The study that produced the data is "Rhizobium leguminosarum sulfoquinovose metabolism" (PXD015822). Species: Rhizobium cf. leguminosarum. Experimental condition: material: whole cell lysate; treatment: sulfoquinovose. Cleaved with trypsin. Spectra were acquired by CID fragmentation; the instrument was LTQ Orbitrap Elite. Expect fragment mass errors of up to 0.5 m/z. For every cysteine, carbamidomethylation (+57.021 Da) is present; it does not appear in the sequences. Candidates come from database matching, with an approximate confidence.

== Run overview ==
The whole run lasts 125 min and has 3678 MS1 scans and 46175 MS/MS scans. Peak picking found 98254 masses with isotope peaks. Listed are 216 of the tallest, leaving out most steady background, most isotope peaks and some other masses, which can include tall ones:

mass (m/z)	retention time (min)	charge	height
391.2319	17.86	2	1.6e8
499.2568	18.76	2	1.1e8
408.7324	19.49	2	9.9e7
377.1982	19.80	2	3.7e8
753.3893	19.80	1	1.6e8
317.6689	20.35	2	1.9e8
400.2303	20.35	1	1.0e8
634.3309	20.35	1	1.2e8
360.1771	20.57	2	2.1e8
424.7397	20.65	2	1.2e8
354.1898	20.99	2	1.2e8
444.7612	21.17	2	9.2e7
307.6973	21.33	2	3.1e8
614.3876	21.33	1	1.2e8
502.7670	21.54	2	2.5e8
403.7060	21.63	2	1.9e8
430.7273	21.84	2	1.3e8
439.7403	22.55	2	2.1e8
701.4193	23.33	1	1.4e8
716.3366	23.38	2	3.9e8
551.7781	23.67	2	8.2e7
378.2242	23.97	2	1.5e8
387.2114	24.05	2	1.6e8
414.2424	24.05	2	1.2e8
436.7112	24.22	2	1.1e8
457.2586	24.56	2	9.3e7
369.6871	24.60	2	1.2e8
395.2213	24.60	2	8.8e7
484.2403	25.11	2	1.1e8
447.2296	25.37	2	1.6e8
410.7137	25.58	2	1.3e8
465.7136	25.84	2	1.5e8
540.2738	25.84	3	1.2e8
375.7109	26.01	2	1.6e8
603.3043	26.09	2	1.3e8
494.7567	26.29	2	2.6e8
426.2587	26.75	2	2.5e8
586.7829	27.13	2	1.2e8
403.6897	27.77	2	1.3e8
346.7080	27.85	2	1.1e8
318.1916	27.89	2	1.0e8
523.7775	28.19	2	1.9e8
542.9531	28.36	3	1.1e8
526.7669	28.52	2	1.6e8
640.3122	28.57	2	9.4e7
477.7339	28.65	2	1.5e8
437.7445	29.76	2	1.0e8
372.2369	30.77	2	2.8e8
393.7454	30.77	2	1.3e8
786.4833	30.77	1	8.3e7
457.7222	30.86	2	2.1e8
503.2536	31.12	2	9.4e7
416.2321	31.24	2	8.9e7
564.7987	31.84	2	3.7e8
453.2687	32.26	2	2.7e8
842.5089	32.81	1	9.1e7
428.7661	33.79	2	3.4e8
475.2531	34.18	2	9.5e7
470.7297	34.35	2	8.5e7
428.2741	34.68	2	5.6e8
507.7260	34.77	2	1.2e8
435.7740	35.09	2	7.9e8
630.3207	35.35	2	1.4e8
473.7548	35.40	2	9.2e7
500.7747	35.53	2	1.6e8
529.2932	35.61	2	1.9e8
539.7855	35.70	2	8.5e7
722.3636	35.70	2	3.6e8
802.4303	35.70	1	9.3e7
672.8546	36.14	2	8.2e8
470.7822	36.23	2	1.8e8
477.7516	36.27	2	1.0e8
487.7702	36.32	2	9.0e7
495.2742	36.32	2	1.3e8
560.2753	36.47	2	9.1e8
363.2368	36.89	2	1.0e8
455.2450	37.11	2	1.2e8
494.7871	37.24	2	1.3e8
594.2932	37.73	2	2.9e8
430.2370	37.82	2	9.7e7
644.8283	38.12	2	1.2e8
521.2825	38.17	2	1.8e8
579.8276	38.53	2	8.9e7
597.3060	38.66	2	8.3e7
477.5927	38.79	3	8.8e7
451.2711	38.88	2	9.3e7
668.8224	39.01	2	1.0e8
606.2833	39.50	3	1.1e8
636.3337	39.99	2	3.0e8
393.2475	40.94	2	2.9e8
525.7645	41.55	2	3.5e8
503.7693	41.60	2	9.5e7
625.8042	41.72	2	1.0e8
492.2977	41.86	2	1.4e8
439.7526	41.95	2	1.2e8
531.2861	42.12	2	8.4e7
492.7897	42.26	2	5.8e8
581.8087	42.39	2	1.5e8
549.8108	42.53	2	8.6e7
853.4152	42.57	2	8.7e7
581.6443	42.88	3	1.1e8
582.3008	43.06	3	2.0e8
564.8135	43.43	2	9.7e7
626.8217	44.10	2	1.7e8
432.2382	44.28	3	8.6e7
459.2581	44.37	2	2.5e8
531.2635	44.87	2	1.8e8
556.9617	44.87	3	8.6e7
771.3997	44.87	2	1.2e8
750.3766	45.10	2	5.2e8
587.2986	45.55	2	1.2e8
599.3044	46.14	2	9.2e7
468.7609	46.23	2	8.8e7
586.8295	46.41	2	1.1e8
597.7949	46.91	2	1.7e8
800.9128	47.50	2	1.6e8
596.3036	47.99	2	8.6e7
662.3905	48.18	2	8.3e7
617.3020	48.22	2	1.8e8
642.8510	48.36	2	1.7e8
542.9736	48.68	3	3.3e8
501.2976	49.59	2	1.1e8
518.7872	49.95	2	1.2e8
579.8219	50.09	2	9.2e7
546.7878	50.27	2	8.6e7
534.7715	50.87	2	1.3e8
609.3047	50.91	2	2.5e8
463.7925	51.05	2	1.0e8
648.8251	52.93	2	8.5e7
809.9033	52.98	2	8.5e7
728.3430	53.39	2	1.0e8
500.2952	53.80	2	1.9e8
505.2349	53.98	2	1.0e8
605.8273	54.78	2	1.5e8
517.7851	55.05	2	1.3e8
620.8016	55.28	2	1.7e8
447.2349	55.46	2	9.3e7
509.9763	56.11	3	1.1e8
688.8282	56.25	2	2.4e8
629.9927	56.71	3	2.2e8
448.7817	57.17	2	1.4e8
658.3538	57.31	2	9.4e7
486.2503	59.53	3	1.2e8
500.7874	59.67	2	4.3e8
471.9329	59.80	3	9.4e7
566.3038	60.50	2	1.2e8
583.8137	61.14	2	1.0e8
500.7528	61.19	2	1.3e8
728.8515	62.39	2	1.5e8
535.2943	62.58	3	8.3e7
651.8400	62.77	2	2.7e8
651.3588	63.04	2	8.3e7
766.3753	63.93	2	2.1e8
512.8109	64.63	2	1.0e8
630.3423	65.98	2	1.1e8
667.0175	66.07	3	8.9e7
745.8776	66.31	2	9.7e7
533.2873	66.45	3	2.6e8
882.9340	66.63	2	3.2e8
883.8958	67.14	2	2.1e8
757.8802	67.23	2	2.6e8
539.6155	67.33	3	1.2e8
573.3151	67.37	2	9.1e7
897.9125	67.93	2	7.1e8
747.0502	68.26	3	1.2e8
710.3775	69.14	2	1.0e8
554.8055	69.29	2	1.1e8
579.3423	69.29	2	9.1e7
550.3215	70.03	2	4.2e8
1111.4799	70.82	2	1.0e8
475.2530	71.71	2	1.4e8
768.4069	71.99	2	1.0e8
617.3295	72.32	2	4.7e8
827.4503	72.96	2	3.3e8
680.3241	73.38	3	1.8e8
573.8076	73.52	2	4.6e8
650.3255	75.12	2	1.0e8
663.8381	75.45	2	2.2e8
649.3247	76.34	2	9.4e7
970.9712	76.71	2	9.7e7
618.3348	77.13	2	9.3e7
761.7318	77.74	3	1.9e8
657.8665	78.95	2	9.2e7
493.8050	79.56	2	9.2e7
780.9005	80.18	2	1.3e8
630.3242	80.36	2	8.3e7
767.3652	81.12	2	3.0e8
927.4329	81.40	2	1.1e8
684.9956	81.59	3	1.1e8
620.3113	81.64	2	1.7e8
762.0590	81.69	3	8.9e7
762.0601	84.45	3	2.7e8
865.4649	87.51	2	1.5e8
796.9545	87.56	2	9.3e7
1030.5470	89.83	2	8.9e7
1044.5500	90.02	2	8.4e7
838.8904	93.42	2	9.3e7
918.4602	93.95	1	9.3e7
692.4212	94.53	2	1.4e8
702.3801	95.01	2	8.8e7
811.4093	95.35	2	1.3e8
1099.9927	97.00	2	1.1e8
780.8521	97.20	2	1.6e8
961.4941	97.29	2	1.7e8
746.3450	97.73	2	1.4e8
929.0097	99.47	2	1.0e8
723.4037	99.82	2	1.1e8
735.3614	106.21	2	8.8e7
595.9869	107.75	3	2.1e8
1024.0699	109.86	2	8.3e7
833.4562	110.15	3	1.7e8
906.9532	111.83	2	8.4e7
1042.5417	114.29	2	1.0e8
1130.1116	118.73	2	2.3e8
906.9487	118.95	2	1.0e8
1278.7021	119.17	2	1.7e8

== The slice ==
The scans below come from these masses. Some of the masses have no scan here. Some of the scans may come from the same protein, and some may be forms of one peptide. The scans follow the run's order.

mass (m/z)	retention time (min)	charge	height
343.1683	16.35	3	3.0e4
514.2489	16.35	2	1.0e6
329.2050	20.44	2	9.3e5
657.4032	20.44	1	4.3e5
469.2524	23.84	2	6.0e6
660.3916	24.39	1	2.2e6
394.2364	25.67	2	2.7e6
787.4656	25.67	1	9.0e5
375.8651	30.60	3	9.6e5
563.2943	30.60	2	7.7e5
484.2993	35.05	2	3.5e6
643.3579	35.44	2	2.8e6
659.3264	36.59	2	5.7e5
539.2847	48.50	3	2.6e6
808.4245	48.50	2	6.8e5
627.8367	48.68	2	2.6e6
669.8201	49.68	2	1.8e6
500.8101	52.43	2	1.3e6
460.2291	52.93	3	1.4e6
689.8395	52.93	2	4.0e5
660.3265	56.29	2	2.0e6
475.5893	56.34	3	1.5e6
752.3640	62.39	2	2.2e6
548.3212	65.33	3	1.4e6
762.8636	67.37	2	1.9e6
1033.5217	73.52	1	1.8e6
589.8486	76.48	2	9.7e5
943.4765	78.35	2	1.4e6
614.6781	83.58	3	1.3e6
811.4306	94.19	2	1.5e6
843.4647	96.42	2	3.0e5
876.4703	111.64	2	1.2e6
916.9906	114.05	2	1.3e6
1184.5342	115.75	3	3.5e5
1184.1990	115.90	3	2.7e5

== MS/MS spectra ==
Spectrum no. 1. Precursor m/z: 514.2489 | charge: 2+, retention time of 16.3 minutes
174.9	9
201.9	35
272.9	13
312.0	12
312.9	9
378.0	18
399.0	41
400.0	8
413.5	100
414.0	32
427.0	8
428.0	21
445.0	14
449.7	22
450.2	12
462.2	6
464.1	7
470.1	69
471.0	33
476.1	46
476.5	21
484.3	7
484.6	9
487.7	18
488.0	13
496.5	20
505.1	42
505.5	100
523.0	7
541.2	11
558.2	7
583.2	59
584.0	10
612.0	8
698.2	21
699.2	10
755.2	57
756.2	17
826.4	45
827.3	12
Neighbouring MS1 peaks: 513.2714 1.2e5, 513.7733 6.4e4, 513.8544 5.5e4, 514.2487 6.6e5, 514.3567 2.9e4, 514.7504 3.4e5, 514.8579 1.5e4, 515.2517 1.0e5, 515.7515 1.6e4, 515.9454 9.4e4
Peak annotations:
| m/z | ion |
|---|---|
| 413.5 | y8 2+ |
| 470.1 | y4 |
| 583.2 | y5 |
| 755.2 | y7 |
| 826.4 | y8 |
| 505.1 | precursor-H2O 2+ |
| 399.0 | y3 |
| 201.9 | b2 |
| 698.2 | y6 or b8-H2O |
| 428.0 | b5-NH3 |
| 378.0 | y7 2+ |
| 756.2 | y7 iso1 |
| 445.0 | b5 |
| 272.9 | b3 |
| 312.0 | y2 or b4-H2O |
| 827.3 | y8 iso1 |
| 541.2 | b6-NH3 |
| 584.0 | y5 iso1 |
| 174.9 | y1 |
| 427.0 | b5-H2O |
| 612.0 | b7-NH3 |
| 400.0 | y3 iso1 |
| 558.2 | b6 |
Sequence: SNAGDIASHR
Confidence: high, 99%
Protein: NAD-glutamate dehydrogenase (HLI17_05275, A0A7Y2R1Q6, Rhizobium laguerreae)

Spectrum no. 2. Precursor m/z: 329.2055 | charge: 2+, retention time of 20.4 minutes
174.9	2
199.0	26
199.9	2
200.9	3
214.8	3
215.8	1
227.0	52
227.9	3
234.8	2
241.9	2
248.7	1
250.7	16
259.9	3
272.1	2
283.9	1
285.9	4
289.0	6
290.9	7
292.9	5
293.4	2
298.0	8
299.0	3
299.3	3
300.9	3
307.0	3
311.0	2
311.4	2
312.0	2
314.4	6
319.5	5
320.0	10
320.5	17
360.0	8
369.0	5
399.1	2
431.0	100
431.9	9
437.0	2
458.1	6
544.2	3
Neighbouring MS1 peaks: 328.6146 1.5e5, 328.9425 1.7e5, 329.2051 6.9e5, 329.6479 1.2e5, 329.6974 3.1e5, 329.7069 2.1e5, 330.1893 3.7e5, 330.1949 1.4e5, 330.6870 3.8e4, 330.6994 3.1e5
Peak annotations:
| m/z | ion |
|---|---|
| 431.0 | y5 |
| 227.0 | b2 |
| 199.0 | a2 |
| 320.0 | precursor-H2O 2+ |
| 431.9 | y5 iso1 |
| 360.0 | y4 |
| 298.0 | b3 |
| 289.0 | y3 |
| 369.0 | b4 |
| 544.2 | y6 |
| 174.9 | y1 |
Sequence: LLAAGGR
Confidence: fairly high, 90%
Protein: NAD-glutamate dehydrogenase (HLI17_05275, A0A7Y2R1Q6, Rhizobium laguerreae)

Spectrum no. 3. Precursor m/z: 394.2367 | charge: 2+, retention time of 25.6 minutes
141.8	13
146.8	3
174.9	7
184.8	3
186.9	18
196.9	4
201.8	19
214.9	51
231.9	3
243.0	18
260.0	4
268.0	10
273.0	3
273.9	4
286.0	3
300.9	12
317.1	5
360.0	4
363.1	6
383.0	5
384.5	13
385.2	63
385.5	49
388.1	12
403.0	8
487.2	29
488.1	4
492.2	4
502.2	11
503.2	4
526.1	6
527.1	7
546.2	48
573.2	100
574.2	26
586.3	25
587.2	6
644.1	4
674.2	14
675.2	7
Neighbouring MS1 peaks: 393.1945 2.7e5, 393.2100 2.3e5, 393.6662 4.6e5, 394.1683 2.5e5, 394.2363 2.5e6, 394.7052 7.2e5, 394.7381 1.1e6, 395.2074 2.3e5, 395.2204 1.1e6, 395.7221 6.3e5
Peak annotations:
| m/z | ion |
|---|---|
| 573.2 | y5 |
| 214.9 | b2 |
| 385.5 | precursor-H2O 2+ |
| 574.2 | y5 iso1 |
| 186.9 | a2 |
| 674.2 | y6 |
| 502.2 | y4 |
| 268.0 | b3-H2O |
| 403.0 | y3 |
| 174.9 | y1 |
| 675.2 | y6 iso1 |
| 273.9 | y2 |
| 196.9 | b2-H2O |
| 503.2 | y4 iso1 |
| 286.0 | b3 |
Sequence: ITAVEVR
Confidence: fairly high, 85%
Also possible: none of these - very low, 15%
Protein: NAD-glutamate dehydrogenase (HLI17_05275, A0A7Y2R1Q6, Rhizobium laguerreae)

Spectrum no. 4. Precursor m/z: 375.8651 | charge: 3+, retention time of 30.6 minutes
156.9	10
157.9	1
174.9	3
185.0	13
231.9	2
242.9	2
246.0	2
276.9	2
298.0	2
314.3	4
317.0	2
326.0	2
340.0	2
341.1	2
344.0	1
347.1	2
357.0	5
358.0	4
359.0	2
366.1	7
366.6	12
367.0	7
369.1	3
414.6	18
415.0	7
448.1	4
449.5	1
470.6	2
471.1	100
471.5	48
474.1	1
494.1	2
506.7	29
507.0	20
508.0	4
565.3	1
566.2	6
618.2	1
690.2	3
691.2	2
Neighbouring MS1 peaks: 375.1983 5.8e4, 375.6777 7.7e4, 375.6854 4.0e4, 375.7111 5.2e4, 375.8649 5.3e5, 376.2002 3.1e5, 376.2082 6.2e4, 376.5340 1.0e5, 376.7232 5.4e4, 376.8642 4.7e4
Peak annotations:
| m/z | ion |
|---|---|
| 471.1 | y9 2+ |
| 506.7 | y10 2+ |
| 414.6 | y8 2+ |
| 185.0 | b2 |
| 156.9 | a2 or y1-H2O |
| 369.1 | b4 |
| 174.9 | y1 |
Sequence: IALAAAMHDGR
Confidence: high, 99%
Protein: NAD-glutamate dehydrogenase (HLI17_05275, A0A7Y2R1Q6, Rhizobium laguerreae)

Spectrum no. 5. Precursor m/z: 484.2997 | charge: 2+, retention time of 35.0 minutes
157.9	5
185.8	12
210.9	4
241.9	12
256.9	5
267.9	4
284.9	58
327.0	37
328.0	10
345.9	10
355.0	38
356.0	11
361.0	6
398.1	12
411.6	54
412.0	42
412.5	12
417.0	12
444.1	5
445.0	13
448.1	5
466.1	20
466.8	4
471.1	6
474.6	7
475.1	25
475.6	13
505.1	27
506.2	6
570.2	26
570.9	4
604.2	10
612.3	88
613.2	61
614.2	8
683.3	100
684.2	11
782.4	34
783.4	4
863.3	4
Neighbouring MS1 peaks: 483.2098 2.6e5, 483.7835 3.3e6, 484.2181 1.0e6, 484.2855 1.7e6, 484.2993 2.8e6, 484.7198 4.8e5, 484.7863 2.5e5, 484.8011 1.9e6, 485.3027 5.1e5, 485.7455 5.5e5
Peak annotations:
| m/z | ion |
|---|---|
| 683.3 | y7 |
| 284.9 | b3 |
| 782.4 | y8 |
| 570.2 | y6 |
| 475.1 | precursor-H2O 2+ |
| 398.1 | b4 |
| 185.8 | b2 |
| 684.2 | y7 iso1 |
| 471.1 | y5 |
| 157.9 | a2 |
| 267.9 | b3-NH3 |
| 783.4 | y8 iso1 |
Sequence: NAVIVPVGAK
Confidence: very low, 30%
Also possible: none of these - medium, 70%
Protein: NAD-glutamate dehydrogenase (HLI17_05275, A0A7Y2R1Q6, Rhizobium laguerreae), if the peptide is right

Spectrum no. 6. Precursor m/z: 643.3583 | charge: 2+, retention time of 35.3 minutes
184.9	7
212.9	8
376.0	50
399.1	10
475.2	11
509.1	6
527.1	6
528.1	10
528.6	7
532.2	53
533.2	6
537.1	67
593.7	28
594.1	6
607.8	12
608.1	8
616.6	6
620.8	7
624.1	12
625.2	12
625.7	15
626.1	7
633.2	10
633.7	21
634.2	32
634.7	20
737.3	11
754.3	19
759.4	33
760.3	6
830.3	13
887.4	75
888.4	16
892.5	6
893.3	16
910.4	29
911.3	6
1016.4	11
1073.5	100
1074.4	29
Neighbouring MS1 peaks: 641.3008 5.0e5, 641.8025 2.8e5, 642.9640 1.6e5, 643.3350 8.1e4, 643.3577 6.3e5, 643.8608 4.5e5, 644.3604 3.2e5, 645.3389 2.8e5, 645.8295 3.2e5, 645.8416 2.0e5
Peak annotations:
| m/z | ion |
|---|---|
| 1073.5 | y11 |
| 887.4 | y9 |
| 537.1 | y11 2+ |
| 532.2 | y5 |
| 376.0 | y3 |
| 759.4 | y7 |
| 634.2 | precursor-H2O 2+ |
| 910.4 | b10 |
| 1074.4 | y11 iso1 |
| 593.7 | y12 2+ |
| 754.3 | b8 |
| 888.4 | y9 iso1 |
| 893.3 | b10-NH3 |
| 830.3 | y8 |
| 624.1 | b7-NH3 |
| 737.3 | b8-NH3 |
| 1016.4 | y10 |
| 475.2 | y4 |
| 399.1 | b4 |
| 528.1 | y11-H2O 2+ |
| 212.9 | b2 |
| 184.9 | a2 |
| 892.5 | b10-H2O |
| 527.1 | b6 |
| 533.2 | y5 iso1 |
| 509.1 | b6-H2O |
| 911.3 | b10 iso1 |
| 760.3 | y7 iso1 |
Sequence: VIGEGANLGVTQK
Confidence: high, 99%
Protein: NAD-glutamate dehydrogenase (HLI17_05275, A0A7Y2R1Q6, Rhizobium laguerreae)

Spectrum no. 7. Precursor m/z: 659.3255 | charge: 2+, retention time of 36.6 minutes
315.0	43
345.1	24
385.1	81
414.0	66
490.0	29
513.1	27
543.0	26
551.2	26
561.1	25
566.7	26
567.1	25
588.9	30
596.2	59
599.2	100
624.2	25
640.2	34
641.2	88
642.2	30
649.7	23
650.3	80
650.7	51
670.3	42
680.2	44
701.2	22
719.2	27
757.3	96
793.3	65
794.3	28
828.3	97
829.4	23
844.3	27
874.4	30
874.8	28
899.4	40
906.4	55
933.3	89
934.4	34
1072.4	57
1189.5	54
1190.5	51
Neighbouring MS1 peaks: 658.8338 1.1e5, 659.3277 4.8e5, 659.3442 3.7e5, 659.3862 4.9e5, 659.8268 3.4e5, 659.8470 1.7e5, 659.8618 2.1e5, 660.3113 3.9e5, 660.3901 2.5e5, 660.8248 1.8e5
Peak annotations:
| m/z | ion |
|---|---|
| 599.2 | y5 |
| 828.3 | y8 |
| 757.3 | y7 |
| 650.3 | precursor-H2O 2+ |
| 670.3 | y6 |
| 899.4 | y9 |
| 490.0 | b5 |
| 719.2 | b8 |
| 543.0 | b6-H2O |
| 561.1 | b6 |
| 829.4 | y8 iso1 |
| 701.2 | b8-H2O |
Sequence: MDATAASAPEVVR
Confidence: fairly high, 90%
Protein: NAD-glutamate dehydrogenase (HLI17_05275, A0A7Y2R1Q6, Rhizobium laguerreae)

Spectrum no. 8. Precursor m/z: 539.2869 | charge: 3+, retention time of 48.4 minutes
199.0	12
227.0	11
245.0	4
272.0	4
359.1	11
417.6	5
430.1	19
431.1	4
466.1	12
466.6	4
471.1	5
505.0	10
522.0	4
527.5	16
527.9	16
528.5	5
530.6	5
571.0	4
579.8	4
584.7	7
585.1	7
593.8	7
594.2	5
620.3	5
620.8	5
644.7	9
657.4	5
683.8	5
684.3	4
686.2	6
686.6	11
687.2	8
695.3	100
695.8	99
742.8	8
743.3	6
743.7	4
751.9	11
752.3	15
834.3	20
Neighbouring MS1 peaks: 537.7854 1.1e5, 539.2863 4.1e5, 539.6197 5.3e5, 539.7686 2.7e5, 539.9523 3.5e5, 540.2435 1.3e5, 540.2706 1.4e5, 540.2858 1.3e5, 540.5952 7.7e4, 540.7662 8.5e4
Peak annotations:
| m/z | ion |
|---|---|
| 695.3 | y12 2+ |
| 430.1 | y4 |
| 752.3 | y13 2+ |
| 466.1 | y8-H2O 2+ |
| 199.0 | a2 |
| 227.0 | b2 |
| 359.1 | y3 |
| 644.7 | y11 2+ |
| 593.8 | b10 2+ |
| 657.4 | y6 |
| 431.1 | y4 iso1 |
Sequence: ILTSDHYENLALAR
Confidence: high, 99%
Protein: NAD-glutamate dehydrogenase (HLI17_05275, A0A7Y2R1Q6, Rhizobium laguerreae)

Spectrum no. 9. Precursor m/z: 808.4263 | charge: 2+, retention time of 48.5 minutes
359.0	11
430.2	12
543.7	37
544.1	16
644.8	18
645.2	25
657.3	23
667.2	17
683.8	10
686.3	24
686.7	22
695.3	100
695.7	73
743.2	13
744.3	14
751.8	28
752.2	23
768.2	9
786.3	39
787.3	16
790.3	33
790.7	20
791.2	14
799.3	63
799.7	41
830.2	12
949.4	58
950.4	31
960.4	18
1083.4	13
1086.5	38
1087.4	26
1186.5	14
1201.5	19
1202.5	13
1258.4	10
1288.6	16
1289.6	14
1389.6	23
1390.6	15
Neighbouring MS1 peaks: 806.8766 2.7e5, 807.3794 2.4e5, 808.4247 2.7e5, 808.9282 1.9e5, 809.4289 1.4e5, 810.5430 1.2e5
Same neutral mass as scan 8, in a different charge state and at about the same time. Recurring here: that scan's y4, y6, y11 2+, y12 2+ and y13 2+.
Peak annotations:
| m/z | ion |
|---|---|
| 695.3 | y12 2+ |
| 799.3 | precursor-H2O 2+ |
| 949.4 | y8 |
| 786.3 | y7 |
| 1086.5 | y9 |
| 543.7 | y9 2+ |
| 950.4 | y8 iso1 |
| 751.8 | y13 2+ |
| 1087.4 | y9 iso1 |
| 686.3 | y12-H2O 2+ or b12 2+ |
| 1389.6 | y12 |
| 657.3 | y6 |
| 1201.5 | y10 |
| 644.8 | y11 2+ |
| 667.2 | b6 |
| 787.3 | y7 iso1 |
| 1288.6 | y11 |
| 1390.6 | y12 iso1 |
| 1186.5 | b10 |
| 1289.6 | y11 iso1 |
| 1202.5 | y10 iso1 |
| 430.2 | y4 |
| 830.2 | b7 |
Sequence: ILTSDHYENLALAR
Confidence: high, 99%
Protein: NAD-glutamate dehydrogenase (HLI17_05275, A0A7Y2R1Q6, Rhizobium laguerreae)

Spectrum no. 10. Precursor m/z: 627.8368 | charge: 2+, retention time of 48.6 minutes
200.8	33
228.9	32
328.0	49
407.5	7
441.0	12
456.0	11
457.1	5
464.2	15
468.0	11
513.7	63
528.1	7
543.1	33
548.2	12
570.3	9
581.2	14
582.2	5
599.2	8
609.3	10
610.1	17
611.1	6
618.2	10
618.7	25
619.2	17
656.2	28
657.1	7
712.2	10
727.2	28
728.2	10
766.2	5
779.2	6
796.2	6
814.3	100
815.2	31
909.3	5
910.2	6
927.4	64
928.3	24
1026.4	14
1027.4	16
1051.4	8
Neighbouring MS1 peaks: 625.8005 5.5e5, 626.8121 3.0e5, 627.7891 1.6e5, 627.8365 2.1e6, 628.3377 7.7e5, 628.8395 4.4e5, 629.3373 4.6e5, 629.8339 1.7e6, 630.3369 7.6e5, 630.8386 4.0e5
Peak annotations:
| m/z | ion |
|---|---|
| 814.3 | y8 |
| 927.4 | y9 |
| 513.7 | y10 2+ |
| 328.0 | b3 |
| 200.8 | a2 |
| 543.1 | y5 |
| 228.9 | b2 |
| 815.2 | y8 iso1 |
| 656.2 | y6 |
| 727.2 | y7 |
| 618.7 | precursor-H2O 2+ |
| 928.3 | y9 iso1 |
| 464.2 | y9 2+ |
| 1026.4 | y10 |
| 581.2 | b6-H2O |
| 441.0 | b4 |
| 456.0 | y4 |
| 712.2 | b7 |
| 728.2 | y7 iso1 |
| 570.3 | y11 2+ |
| 1051.4 | b10 |
| 599.2 | b6 |
| 528.1 | b5 |
| 657.1 | y6 iso1 |
| 407.5 | y8 2+ |
| 796.2 | y8-H2O |
| 910.2 | y9-NH3 |
| 909.3 | y9-H2O |
Sequence: DIVISALSDHGK
Confidence: high, 99%
Protein: NAD-glutamate dehydrogenase (HLI17_05275, A0A7Y2R1Q6, Rhizobium laguerreae)

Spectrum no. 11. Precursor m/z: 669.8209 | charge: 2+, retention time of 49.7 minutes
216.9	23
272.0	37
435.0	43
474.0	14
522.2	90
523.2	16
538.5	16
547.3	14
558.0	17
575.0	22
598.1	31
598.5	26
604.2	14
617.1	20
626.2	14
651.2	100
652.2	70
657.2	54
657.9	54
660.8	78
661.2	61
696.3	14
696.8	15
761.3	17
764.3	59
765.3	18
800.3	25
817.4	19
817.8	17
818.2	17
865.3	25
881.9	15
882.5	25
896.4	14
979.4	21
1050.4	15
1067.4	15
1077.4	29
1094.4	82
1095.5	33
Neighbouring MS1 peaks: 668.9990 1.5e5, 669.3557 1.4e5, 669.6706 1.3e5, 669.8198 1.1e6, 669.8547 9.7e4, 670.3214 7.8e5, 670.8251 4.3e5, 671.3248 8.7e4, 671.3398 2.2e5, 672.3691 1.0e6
Peak annotations:
| m/z | ion |
|---|---|
| 651.2 | y5 |
| 522.2 | y4 |
| 1094.4 | y9 |
| 660.8 | precursor-H2O 2+ |
| 764.3 | y6 |
| 435.0 | y3 |
| 272.0 | y2 |
| 1095.5 | y9 iso1 |
| 1077.4 | y9-NH3 |
| 800.3 | b7-NH3 |
| 865.3 | y7 |
| 216.9 | a2 |
| 575.0 | b5 |
| 979.4 | y8 |
| 817.4 | b7 |
| 765.3 | y6 iso1 |
| 558.0 | b5-NH3 |
| 523.2 | y4 iso1 |
| 1050.4 | b9-NH3 |
| 1067.4 | b9 |
| 474.0 | b4 |
| 604.2 | y10 2+ |
Sequence: MLDNTLESYPR
Confidence: high, 99%
Protein: NAD-glutamate dehydrogenase (HLI17_05275, A0A7Y2R1Q6, Rhizobium laguerreae)

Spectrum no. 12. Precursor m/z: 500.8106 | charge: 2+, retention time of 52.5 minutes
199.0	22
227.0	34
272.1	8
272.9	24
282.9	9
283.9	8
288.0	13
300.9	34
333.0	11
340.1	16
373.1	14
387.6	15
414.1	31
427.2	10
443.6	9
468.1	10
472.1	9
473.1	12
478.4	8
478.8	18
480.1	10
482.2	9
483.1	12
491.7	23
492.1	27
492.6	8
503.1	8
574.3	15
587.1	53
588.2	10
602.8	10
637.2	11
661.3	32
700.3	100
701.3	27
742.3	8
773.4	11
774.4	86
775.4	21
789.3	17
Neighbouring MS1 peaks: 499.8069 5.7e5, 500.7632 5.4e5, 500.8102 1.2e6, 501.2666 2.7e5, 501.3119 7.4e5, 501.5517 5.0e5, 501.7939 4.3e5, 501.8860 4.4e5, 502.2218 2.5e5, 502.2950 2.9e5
Peak annotations:
| m/z | ion |
|---|---|
| 774.4 | y8 |
| 227.0 | b2 |
| 661.3 | y7 |
| 491.7 | precursor-H2O 2+ |
| 199.0 | a2 |
| 775.4 | y8 iso1 |
| 340.1 | b3 |
| 574.3 | y6 |
| 333.0 | y3 |
| 427.2 | b4 |
| 503.1 | y5 |
Sequence: LILSAGLSAR
Confidence: high, 98%
Protein: NAD-glutamate dehydrogenase (HLI17_05275, A0A7Y2R1Q6, Rhizobium laguerreae)

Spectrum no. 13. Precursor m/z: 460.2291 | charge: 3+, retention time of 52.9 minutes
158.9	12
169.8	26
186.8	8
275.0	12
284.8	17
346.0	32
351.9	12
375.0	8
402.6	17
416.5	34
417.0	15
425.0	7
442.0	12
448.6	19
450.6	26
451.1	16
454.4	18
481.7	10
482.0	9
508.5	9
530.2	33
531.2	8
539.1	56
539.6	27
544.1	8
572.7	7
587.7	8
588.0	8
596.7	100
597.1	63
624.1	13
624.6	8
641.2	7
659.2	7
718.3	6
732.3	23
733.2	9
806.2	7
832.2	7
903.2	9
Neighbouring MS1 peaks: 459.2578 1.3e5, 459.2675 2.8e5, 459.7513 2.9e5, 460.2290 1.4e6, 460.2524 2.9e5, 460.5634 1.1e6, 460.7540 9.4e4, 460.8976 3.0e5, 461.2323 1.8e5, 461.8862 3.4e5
Peak annotations:
| m/z | ion |
|---|---|
| 596.7 | y11 2+ |
| 539.1 | y10 2+ |
| 416.5 | b6-H2O 2+ or b6-NH3 2+ |
| 530.2 | y6 |
| 346.0 | y4 |
| 454.4 | precursor-H2O 3+ |
| 417.0 | b3 |
| 158.9 | Imm-W |
| 275.0 | y3 |
| 442.0 | y5-NH3 |
| 481.7 | y9 2+ |
| 587.7 | y11-H2O 2+ |
| 531.2 | y6 iso1 |
| 659.2 | y7 |
| 641.2 | y7-H2O |
| 806.2 | y8 |
| 832.2 | b6-NH3 |
| 425.0 | b6 2+ |
Sequence: WDDRFEALAGAK
Confidence: high, 99%
Protein: NAD-glutamate dehydrogenase (HLI17_05275, A0A7Y2R1Q6, Rhizobium laguerreae)

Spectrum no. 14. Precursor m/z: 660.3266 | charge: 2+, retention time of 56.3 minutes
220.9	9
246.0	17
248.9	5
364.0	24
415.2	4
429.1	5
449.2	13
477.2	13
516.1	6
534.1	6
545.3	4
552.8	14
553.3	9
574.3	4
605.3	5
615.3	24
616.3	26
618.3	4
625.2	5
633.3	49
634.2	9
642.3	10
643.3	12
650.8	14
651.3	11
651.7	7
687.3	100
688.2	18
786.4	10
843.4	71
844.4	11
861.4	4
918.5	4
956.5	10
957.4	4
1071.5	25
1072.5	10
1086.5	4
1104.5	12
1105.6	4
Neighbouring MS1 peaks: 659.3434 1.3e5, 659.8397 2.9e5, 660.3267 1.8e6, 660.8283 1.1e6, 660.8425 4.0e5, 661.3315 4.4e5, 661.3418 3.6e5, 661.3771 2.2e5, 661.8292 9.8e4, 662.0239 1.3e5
Peak annotations:
| m/z | ion |
|---|---|
| 687.3 | y7 |
| 843.4 | y9 |
| 633.3 | b6 |
| 1071.5 | y11 |
| 615.3 | b6-H2O |
| 364.0 | b3 |
| 688.2 | y7 iso1 |
| 449.2 | a4 |
| 477.2 | b4 |
| 651.3 | precursor-H2O 2+ |
| 844.4 | y9 iso1 |
| 786.4 | y8 |
| 1072.5 | y11 iso1 |
| 956.5 | y10 |
| 220.9 | a2 |
| 634.2 | b6 iso1 |
| 516.1 | b5-H2O |
| 534.1 | b5 |
| 605.3 | a6 |
| 248.9 | b2 |
| 957.4 | y10 iso1 |
Sequence: TFDIGVPAADGEK
Confidence: fairly high, 90%
Protein: NAD-glutamate dehydrogenase (HLI17_05275, A0A7Y2R1Q6, Rhizobium laguerreae)

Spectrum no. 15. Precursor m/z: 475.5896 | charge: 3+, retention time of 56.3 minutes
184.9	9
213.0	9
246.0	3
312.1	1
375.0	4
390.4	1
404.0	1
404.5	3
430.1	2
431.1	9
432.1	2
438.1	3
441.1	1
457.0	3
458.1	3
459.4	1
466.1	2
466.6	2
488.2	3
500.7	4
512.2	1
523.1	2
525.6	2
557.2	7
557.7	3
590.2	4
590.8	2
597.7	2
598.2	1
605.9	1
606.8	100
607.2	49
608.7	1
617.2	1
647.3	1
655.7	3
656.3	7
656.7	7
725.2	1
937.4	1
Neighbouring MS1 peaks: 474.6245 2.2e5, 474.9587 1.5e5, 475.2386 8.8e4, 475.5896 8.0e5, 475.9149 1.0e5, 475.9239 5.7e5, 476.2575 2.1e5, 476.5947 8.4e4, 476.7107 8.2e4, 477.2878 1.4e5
Peak annotations:
| m/z | ion |
|---|---|
| 606.8 | y10 2+ |
| 184.9 | a2 |
| 213.0 | b2 |
| 656.3 | y11 2+ |
| 557.2 | y9 2+ |
| 590.2 | b10 2+ |
| 375.0 | y3 |
| 500.7 | y8 2+ |
| 246.0 | y2 |
| 488.2 | y4 |
| 438.1 | y11 3+ |
| 404.5 | b7 2+ |
| 525.6 | b9 2+ |
Sequence: LVVLHDMELEAR
Confidence: high, 99%
Protein: NAD-glutamate dehydrogenase (HLI17_05275, A0A7Y2R1Q6, Rhizobium laguerreae)

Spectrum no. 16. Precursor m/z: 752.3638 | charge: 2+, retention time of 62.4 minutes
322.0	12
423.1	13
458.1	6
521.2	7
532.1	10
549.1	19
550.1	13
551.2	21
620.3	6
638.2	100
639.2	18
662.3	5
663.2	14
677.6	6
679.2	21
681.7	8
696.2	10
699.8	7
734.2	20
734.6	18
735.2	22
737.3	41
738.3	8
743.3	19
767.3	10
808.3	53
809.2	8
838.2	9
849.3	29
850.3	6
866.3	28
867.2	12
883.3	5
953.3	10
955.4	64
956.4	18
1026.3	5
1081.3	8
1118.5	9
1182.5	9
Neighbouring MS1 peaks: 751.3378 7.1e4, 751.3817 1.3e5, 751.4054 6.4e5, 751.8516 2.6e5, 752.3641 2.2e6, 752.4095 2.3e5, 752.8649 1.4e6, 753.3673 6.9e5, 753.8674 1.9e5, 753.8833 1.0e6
Peak annotations:
| m/z | ion |
|---|---|
| 638.2 | y5 |
| 955.4 | y8 |
| 808.3 | y7 |
| 737.3 | y6 |
| 849.3 | b8-NH3 |
| 866.3 | b8 |
| 679.2 | b6-NH3 |
| 551.2 | y4 |
| 549.1 | b5 |
| 743.3 | precursor-H2O 2+ |
| 639.2 | y5 iso1 |
| 956.4 | y8 iso1 |
| 423.1 | y3 |
| 867.2 | b8 iso1 |
| 322.0 | y2 |
| 696.2 | b6 |
| 953.3 | b9 |
| 767.3 | b7 |
| 532.1 | b5-NH3 |
| 1182.5 | b11 |
| 1118.5 | y9 |
| 681.7 | y11 2+ |
| 738.3 | y6 iso1 |
| 1081.3 | b10 |
| 809.2 | y7 iso1 |
| 521.2 | a5 |
| 850.3 | b8-NH3 iso1 |
| 620.3 | y5-H2O |
Sequence: AAENYFAVSQTFR
Confidence: high, 99%
Protein: NAD-glutamate dehydrogenase (HLI17_05275, A0A7Y2R1Q6, Rhizobium laguerreae)

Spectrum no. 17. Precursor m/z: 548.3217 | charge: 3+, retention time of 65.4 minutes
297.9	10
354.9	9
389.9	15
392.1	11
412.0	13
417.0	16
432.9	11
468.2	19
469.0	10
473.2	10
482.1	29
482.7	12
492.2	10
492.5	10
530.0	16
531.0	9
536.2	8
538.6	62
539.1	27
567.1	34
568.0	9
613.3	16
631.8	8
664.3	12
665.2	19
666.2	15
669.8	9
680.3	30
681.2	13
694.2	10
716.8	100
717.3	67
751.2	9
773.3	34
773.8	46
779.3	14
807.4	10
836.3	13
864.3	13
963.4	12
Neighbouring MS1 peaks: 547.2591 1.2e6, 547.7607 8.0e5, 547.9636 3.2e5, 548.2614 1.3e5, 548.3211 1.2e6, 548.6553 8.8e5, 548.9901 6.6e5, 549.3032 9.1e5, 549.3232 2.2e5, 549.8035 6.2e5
Peak annotations:
| m/z | ion |
|---|---|
| 716.8 | y13 2+ |
| 538.6 | b10 2+ |
| 773.8 | y14 2+ |
| 567.1 | y5 |
| 680.3 | y6 |
| 482.1 | b9 2+ |
| 468.2 | b4 or y4 |
| 779.3 | y7 |
| 836.3 | y8 |
| 681.2 | y6 iso1 |
| 864.3 | b8 |
| 963.4 | b9 |
| 432.9 | b8 2+ |
| 807.4 | b7 |
| 473.2 | b9-H2O 2+ |
| 694.2 | b6 |
| 568.0 | y5 iso1 |
| 631.8 | b12 2+ |
Sequence: PLTRPEIGVLVSYAK
Confidence: high, 99%
Protein: NAD-glutamate dehydrogenase (HLI17_05275, A0A7Y2R1Q6, Rhizobium laguerreae)

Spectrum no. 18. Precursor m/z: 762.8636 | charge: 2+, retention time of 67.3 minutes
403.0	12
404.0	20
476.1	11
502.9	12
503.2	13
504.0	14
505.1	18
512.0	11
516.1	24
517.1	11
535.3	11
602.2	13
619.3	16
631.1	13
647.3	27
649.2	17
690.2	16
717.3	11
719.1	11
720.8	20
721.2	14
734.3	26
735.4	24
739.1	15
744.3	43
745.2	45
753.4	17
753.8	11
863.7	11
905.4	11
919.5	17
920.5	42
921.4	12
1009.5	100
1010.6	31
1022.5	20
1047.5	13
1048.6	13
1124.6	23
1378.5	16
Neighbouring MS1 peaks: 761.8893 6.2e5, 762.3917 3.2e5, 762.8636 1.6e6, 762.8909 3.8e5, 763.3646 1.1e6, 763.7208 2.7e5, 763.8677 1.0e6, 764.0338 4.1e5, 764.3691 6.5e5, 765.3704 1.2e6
Peak annotations:
| m/z | ion |
|---|---|
| 1009.5 | y9 |
| 1010.6 | y9 iso1 |
| 516.1 | b5 |
| 1124.6 | y10 |
| 404.0 | y4 |
| 1022.5 | b9 |
| 505.1 | y9 2+ |
| 1378.5 | b13 |
| 503.2 | y5 |
| 602.2 | y6 |
| 753.8 | precursor-H2O 2+ |
| 905.4 | b8-H2O |
| 517.1 | b5 iso1 |
Sequence: LDGDDPYFVVAADK
Confidence: high, 99%
Protein: NAD-glutamate dehydrogenase (HLI17_05275, A0A7Y2R1Q6, Rhizobium laguerreae)

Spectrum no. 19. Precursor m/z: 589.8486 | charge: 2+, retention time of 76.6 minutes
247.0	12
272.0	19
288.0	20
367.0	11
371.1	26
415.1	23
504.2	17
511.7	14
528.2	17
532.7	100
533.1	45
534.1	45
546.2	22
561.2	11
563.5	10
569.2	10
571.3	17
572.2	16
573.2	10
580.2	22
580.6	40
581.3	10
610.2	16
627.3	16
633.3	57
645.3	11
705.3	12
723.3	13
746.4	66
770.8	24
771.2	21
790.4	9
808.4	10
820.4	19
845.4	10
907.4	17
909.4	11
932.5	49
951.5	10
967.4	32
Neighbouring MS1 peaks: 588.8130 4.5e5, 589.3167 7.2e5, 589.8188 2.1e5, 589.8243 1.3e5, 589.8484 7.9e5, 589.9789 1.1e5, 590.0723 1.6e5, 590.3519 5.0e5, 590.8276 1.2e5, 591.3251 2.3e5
Peak annotations:
| m/z | ion |
|---|---|
| 746.4 | y6 |
| 633.3 | y5 |
| 932.5 | y8 |
| 534.1 | y4 |
| 580.6 | precursor-H2O 2+ |
| 371.1 | y3 |
| 415.1 | b4-H2O |
| 546.2 | b5 |
| 272.0 | y2 |
| 528.2 | b5-H2O |
| 907.4 | b8 |
| 627.3 | b6-H2O |
| 247.0 | b2 |
| 645.3 | b6 |
| 808.4 | b7 |
| 845.4 | y7 |
| 790.4 | b7-H2O |
Sequence: FVSVIVYVPR
Confidence: high, 99%
Protein: NAD-glutamate dehydrogenase (HLI17_05275, A0A7Y2R1Q6, Rhizobium laguerreae)

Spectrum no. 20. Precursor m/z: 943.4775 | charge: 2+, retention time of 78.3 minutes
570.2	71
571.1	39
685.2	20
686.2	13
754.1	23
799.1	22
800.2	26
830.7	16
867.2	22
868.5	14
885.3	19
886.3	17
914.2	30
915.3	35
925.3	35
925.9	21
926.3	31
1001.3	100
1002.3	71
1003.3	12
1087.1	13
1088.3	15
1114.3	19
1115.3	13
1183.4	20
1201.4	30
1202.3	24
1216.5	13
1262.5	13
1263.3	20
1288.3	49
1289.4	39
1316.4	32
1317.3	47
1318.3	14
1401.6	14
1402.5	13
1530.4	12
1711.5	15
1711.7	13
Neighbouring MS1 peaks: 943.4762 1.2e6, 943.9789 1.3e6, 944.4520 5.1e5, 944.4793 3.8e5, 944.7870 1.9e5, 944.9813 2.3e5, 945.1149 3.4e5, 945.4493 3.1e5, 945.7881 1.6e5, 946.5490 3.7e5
Peak annotations:
| m/z | ion |
|---|---|
| 1001.3 | y10 |
| 570.2 | y5 |
| 1002.3 | y10 iso1 |
| 1288.3 | y13 |
| 1289.4 | y13 iso1 |
| 1316.4 | b13 |
| 1201.4 | y12 |
| 914.2 | y9 |
| 1202.3 | y12 iso1 |
| 754.1 | b7-H2O |
| 799.1 | y8 |
| 867.2 | b8-H2O |
| 1183.4 | b12-H2O |
| 685.2 | b6 or y6 |
| 885.3 | b8 |
| 1114.3 | y11 |
| 830.7 | y16 2+ |
| 1401.6 | y14 |
| 1115.3 | y11 iso1 |
| 1402.5 | y14 iso1 |
| 1711.7 | b17 |
| 1530.4 | y15 |
Sequence: ILEELSSLSDGGDPNLAR
Confidence: high, 99%
Protein: NAD-glutamate dehydrogenase (HLI17_05275, A0A7Y2R1Q6, Rhizobium laguerreae)

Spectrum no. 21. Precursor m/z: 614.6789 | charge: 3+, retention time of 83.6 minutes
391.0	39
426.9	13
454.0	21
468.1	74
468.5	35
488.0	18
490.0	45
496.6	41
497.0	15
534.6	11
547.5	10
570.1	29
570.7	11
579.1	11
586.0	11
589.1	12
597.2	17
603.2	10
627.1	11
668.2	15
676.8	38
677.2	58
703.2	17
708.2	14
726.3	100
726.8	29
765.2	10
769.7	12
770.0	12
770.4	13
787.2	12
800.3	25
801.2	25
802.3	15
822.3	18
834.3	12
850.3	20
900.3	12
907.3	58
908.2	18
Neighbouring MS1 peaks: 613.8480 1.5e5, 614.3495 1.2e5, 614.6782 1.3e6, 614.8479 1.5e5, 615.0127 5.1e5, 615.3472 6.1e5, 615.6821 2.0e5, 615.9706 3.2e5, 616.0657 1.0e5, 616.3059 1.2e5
Peak annotations:
| m/z | ion |
|---|---|
| 726.3 | b13 2+ |
| 468.1 | b8 2+ |
| 677.2 | b12 2+ |
| 907.3 | y8 |
| 490.0 | y4 |
| 496.6 | b9 2+ |
| 391.0 | y3 |
| 570.1 | b10 2+ |
| 454.0 | y8 2+ |
| 850.3 | y7 |
| 822.3 | b7 |
| 908.2 | y8 iso1 |
| 703.2 | y6 |
| 708.2 | b6 |
| 769.7 | b14 2+ |
| 834.3 | b15 2+ or y15-H2O 2+ |
| 589.1 | y5 |
| 627.1 | b11 2+ |
| 579.1 | b5 |
Sequence: RVPLLENLGFNVVSER
Confidence: high, 99%
Protein: NAD-glutamate dehydrogenase (HLI17_05275, A0A7Y2R1Q6, Rhizobium laguerreae)

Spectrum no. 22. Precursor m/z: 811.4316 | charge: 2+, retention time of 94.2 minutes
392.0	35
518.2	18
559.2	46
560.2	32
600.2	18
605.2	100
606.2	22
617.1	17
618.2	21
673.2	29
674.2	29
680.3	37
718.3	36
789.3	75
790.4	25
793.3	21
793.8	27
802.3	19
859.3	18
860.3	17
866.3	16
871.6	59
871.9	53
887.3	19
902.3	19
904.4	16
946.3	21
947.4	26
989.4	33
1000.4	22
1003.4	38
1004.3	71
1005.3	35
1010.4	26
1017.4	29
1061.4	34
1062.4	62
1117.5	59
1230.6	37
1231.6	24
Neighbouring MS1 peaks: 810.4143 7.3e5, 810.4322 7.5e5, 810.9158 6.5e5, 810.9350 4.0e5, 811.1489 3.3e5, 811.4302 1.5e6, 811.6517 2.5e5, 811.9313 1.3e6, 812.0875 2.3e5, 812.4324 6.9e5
Peak annotations:
| m/z | ion |
|---|---|
| 605.2 | y5 |
| 789.3 | y7 |
| 1117.5 | y10 |
| 559.2 | y10 2+ |
| 1230.6 | y11 |
| 718.3 | y6 |
| 392.0 | b3 |
| 989.4 | y9 |
| 1017.4 | b9 |
| 790.4 | y7 iso1 |
| 1231.6 | y11 iso1 |
| 1000.4 | b9-NH3 |
| 606.2 | y5 iso1 |
| 887.3 | b8-NH3 |
| 802.3 | precursor-H2O 2+ |
| 902.3 | y8 |
| 518.2 | y4 |
| 904.4 | b8 |
Sequence: NNYLQSLAISLTER
Confidence: high, 99%
Protein: NAD-glutamate dehydrogenase (HLI17_05275, A0A7Y2R1Q6, Rhizobium laguerreae)

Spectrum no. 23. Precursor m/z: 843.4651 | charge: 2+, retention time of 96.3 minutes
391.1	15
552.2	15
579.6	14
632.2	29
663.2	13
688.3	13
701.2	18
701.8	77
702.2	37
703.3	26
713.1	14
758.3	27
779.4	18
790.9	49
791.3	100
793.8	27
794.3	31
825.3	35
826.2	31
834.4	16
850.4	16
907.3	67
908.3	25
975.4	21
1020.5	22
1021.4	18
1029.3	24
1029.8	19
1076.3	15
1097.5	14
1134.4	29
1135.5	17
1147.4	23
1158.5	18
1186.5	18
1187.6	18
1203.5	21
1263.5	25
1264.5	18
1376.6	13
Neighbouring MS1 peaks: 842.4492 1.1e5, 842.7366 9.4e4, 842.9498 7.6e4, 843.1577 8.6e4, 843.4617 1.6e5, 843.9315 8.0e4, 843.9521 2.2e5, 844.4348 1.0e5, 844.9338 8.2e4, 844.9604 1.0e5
Against scan 21, this peptide measures about 156.10 Da lighter. The peaks in common include that scan's y3, y6, y7 and y8. Shifted by that mass: that scan's b6 to 552.2 (b5 here).
Peak annotations:
| m/z | ion |
|---|---|
| 907.3 | y8 |
| 794.3 | y14 2+ |
| 632.2 | y11 2+ |
| 1134.4 | y10 |
| 703.3 | y6 |
| 908.3 | y8 iso1 |
| 1263.5 | y11 |
| 1020.5 | y9 |
| 1264.5 | y11 iso1 |
| 779.4 | b7 |
| 1135.5 | y10 iso1 |
| 850.4 | y7 |
| 834.4 | precursor-H2O 2+ |
| 552.2 | b5 |
| 391.1 | y3 |
| 1097.5 | b10 |
| 1376.6 | y12 |
Sequence: VPLLENLGFNVVSER
Confidence: high, 99%
Protein: NAD-glutamate dehydrogenase (HLI17_05275, A0A7Y2R1Q6, Rhizobium laguerreae)

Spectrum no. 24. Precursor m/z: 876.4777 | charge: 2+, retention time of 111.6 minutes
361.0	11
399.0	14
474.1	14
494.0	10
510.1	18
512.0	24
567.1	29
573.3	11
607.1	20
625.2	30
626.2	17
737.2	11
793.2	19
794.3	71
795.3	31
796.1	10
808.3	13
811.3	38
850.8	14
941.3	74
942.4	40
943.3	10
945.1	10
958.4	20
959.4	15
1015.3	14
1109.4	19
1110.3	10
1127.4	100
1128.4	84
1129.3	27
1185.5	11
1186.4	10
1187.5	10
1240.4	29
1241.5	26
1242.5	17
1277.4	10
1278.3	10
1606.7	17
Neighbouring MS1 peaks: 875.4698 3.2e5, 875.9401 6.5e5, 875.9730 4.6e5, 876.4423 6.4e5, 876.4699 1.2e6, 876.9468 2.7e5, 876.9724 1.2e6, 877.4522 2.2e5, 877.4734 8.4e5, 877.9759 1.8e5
Peak annotations:
| m/z | ion |
|---|---|
| 1127.4 | y10 |
| 1128.4 | y10 iso1 |
| 941.3 | y9 |
| 794.3 | y8 |
| 942.4 | y9 iso1 |
| 811.3 | b7 |
| 795.3 | y8 iso1 |
| 625.2 | b6 |
| 1240.4 | y11 |
| 567.1 | y5 |
| 1241.5 | y11 iso1 |
| 512.0 | b5 |
| 958.4 | b8 |
| 607.1 | b6-H2O |
| 1109.4 | y10-H2O |
| 793.2 | b7-H2O |
| 510.1 | y4 |
| 959.4 | b8 iso1 |
| 399.0 | b4 |
| 1015.3 | b9 |
| 1185.5 | b11 |
| 737.2 | y7 |
| 494.0 | b5-H2O |
| 1186.4 | b11 iso1 |
Sequence: SPVDLLWFGGIGTYVK
Confidence: fairly high, 90%
Protein: NAD-glutamate dehydrogenase (HLI17_05275, A0A7Y2R1Q6, Rhizobium laguerreae)

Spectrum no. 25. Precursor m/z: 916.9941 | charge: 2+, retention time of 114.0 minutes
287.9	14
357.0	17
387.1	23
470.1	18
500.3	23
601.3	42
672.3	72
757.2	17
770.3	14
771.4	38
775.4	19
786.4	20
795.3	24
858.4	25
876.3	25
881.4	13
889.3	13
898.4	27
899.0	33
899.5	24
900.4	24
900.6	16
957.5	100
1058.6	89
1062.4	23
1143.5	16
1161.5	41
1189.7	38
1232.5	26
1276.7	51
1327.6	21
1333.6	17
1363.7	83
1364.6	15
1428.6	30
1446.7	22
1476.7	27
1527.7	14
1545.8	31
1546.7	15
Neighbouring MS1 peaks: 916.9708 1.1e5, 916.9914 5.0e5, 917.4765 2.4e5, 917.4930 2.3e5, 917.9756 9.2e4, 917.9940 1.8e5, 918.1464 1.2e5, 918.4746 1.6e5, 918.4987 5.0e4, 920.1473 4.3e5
Peak annotations:
| m/z | ion |
|---|---|
| 957.5 | y9 |
| 1058.6 | y10 |
| 1363.7 | y13 |
| 672.3 | y6 |
| 1276.7 | y12 |
| 601.3 | y5 |
| 1161.5 | b11 |
| 771.4 | y7 |
| 1189.7 | y11 |
| 1545.8 | b15 |
| 1428.6 | b14-H2O |
| 1476.7 | y14 |
| 1232.5 | b12 |
| 876.3 | b8 |
| 858.4 | b8-H2O |
| 795.3 | y15 2+ |
| 387.1 | y3 |
| 500.3 | y4 |
| 1062.4 | b10 |
| 1446.7 | b14 |
| 786.4 | y15-H2O 2+ |
| 775.4 | b7 |
| 470.1 | b4 |
| 757.2 | b7-H2O |
| 357.0 | b3 |
| 1333.6 | b13 |
| 1143.5 | b11-H2O |
| 1364.6 | y13 iso1 |
| 1546.7 | b15 iso1 |
| 1527.7 | b15-H2O |
Sequence: DQLLSSMTGEVATLVLR
Confidence: high, 99%
Protein: NAD-glutamate dehydrogenase (HLI17_05275, A0A7Y2R1Q6, Rhizobium laguerreae)

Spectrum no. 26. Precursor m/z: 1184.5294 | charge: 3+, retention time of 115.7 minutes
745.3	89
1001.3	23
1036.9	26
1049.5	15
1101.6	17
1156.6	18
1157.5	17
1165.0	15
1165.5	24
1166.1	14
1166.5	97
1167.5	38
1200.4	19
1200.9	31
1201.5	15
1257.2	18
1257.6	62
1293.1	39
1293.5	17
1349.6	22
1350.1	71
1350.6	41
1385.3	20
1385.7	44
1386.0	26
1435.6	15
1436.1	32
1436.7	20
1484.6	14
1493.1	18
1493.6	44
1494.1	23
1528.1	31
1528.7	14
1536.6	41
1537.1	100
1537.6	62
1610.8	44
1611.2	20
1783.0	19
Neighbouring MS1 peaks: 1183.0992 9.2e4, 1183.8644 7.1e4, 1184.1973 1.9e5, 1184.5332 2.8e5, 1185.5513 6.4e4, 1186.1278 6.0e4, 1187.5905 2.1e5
Peak annotations:
| m/z | ion |
|---|---|
| 1537.1 | y30 2+ |
| 1350.1 | y26 2+ |
| 1257.6 | y24 2+ |
| 1610.8 | y16 |
| 1385.7 | y27 2+ |
| 1493.6 | y29 2+ |
| 1293.1 | y25 2+ |
| 1436.1 | y28 2+ |
| 1200.9 | y23 2+ |
| 1036.9 | y20 2+ |
| 1165.5 | y22 2+ or y34 3+ |
| 1001.3 | y19 2+ |
| 1611.2 | y31 2+ |
| 1156.6 | y22-H2O 2+ |
| 1049.5 | y11 |
| 1484.6 | y29-H2O 2+ |
Sequence: GTATFSDTANALAQ[+0.9840]EAGFWLDDAFASGGSAGYDHK picked at isotope +1
Confidence: low, 55%
Also possible: GTATFSDTAN[+0.9840]ALAQEAGFWLDDAFASGGSAGYDHK picked at isotope +1 - very low, 30%; none of these - very low, 15%
Protein: NAD-glutamate dehydrogenase (HLI17_05275, A0A7Y2R1Q6, Rhizobium laguerreae)

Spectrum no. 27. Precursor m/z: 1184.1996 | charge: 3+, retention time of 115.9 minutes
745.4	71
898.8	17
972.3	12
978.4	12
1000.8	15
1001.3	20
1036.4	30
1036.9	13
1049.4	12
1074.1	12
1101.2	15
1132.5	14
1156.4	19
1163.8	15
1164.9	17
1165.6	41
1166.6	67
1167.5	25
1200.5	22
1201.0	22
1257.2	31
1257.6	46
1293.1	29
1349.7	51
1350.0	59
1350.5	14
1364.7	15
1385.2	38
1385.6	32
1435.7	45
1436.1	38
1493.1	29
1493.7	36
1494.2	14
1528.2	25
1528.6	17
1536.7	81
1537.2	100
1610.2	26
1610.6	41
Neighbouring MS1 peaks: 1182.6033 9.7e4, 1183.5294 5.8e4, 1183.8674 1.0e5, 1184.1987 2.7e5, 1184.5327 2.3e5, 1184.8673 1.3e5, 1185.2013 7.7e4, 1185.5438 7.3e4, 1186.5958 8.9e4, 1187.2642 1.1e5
Peak annotations:
| m/z | ion |
|---|---|
| 1537.2 | y30 2+ |
| 1349.7 | b14 or y26 2+ |
| 1257.6 | y24 2+ |
| 1435.7 | y28 2+ |
| 1610.6 | y16 |
| 1385.2 | y27 2+ |
| 1036.4 | y20 2+ |
| 1493.1 | y29 2+ |
| 1610.2 | y31 2+ |
| 1201.0 | y23 2+ |
| 1001.3 | y19 2+ |
| 1164.9 | y22 2+ or y34 3+ |
| 898.8 | y17 2+ |
| 1101.2 | y21 2+ |
| 1132.5 | b12-H2O |
| 1074.1 | y31 3+ |
| 1049.4 | y11 |
| 978.4 | y10 |
| 972.3 | y18 2+ |
Sequence: GTATFSDTANALAQEAGFWLDDAFASGGSAGYDHK picked at isotope +1
Confidence: fairly high, 85%
Also possible: GTATFSDTANALAQ[+0.9840]EAGFWLDDAFASGGSAGYDHK - very low, 5%
Protein: NAD-glutamate dehydrogenase (HLI17_05275, A0A7Y2R1Q6, Rhizobium laguerreae)

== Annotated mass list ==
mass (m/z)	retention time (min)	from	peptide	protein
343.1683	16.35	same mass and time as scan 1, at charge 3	SNAGDIASHR	NAD-glutamate dehydrogenase (A0A7Y2R1Q6)
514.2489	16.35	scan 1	SNAGDIASHR	NAD-glutamate dehydrogenase (A0A7Y2R1Q6)
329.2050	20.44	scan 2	LLAAGGR	NAD-glutamate dehydrogenase (A0A7Y2R1Q6)
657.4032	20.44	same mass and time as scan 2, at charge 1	LLAAGGR	NAD-glutamate dehydrogenase (A0A7Y2R1Q6)
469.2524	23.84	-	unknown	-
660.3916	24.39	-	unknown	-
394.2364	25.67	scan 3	ITAVEVR	NAD-glutamate dehydrogenase (A0A7Y2R1Q6)
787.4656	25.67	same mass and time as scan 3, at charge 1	ITAVEVR	NAD-glutamate dehydrogenase (A0A7Y2R1Q6)
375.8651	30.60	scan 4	IALAAAMHDGR	NAD-glutamate dehydrogenase (A0A7Y2R1Q6)
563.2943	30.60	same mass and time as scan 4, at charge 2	IALAAAMHDGR	NAD-glutamate dehydrogenase (A0A7Y2R1Q6)
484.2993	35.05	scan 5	NAVIVPVGAK (only a guess)	NAD-glutamate dehydrogenase (A0A7Y2R1Q6), if the peptide is right
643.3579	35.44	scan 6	VIGEGANLGVTQK	NAD-glutamate dehydrogenase (A0A7Y2R1Q6)
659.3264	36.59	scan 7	MDATAASAPEVVR	NAD-glutamate dehydrogenase (A0A7Y2R1Q6)
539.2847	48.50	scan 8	ILTSDHYENLALAR	NAD-glutamate dehydrogenase (A0A7Y2R1Q6)
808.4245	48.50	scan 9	ILTSDHYENLALAR	NAD-glutamate dehydrogenase (A0A7Y2R1Q6)
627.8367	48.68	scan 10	DIVISALSDHGK	NAD-glutamate dehydrogenase (A0A7Y2R1Q6)
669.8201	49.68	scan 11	MLDNTLESYPR	NAD-glutamate dehydrogenase (A0A7Y2R1Q6)
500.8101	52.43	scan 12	LILSAGLSAR	NAD-glutamate dehydrogenase (A0A7Y2R1Q6)
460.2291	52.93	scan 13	WDDRFEALAGAK	NAD-glutamate dehydrogenase (A0A7Y2R1Q6)
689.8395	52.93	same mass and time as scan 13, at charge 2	WDDRFEALAGAK	NAD-glutamate dehydrogenase (A0A7Y2R1Q6)
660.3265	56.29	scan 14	TFDIGVPAADGEK	NAD-glutamate dehydrogenase (A0A7Y2R1Q6)
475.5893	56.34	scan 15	LVVLHDMELEAR	NAD-glutamate dehydrogenase (A0A7Y2R1Q6)
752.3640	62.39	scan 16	AAENYFAVSQTFR	NAD-glutamate dehydrogenase (A0A7Y2R1Q6)
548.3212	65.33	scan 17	PLTRPEIGVLVSYAK	NAD-glutamate dehydrogenase (A0A7Y2R1Q6)
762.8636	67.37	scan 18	LDGDDPYFVVAADK	NAD-glutamate dehydrogenase (A0A7Y2R1Q6)
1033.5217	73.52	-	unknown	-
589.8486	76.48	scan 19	FVSVIVYVPR	NAD-glutamate dehydrogenase (A0A7Y2R1Q6)
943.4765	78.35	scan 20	ILEELSSLSDGGDPNLAR	NAD-glutamate dehydrogenase (A0A7Y2R1Q6)
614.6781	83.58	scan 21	RVPLLENLGFNVVSER	NAD-glutamate dehydrogenase (A0A7Y2R1Q6)
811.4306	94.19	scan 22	NNYLQSLAISLTER	NAD-glutamate dehydrogenase (A0A7Y2R1Q6)
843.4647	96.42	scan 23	VPLLENLGFNVVSER	NAD-glutamate dehydrogenase (A0A7Y2R1Q6)
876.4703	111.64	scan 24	SPVDLLWFGGIGTYVK	NAD-glutamate dehydrogenase (A0A7Y2R1Q6)
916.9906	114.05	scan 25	DQLLSSMTGEVATLVLR	NAD-glutamate dehydrogenase (A0A7Y2R1Q6)
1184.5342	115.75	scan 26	GTATFSDTANALAQ[+0.9840]EAGFWLDDAFASGGSAGYDHK picked at isotope +1 (uncertain)	NAD-glutamate dehydrogenase (A0A7Y2R1Q6)
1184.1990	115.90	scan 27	GTATFSDTANALAQEAGFWLDDAFASGGSAGYDHK picked at isotope +1	NAD-glutamate dehydrogenase (A0A7Y2R1Q6)

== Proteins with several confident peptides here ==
- Scans 1, 2, 3, 4, 6, 7, 8, 9, 10, 11, 12, 13, 14, 15, 16, 17, 18, 19, 20, 21, 22, 23, 24, 25, 26 and 27: 24 peptides of NAD-glutamate dehydrogenase (HLI17_05275, A0A7Y2R1Q6, Rhizobium laguerreae). These scans cover residues 361-371, 410-419, 487-498, 564-592, 594-605, 639-648, 887-935, 1075-1090, 1109-1115, 1118-1130, 1164-1174, 1181-1211, 1255-1269, 1302-1311, 1338-1350, 1480-1492, 1496-1516, 1527-1538 and 1557-1574 of its 1591 residues. Scan 5 may belong here too.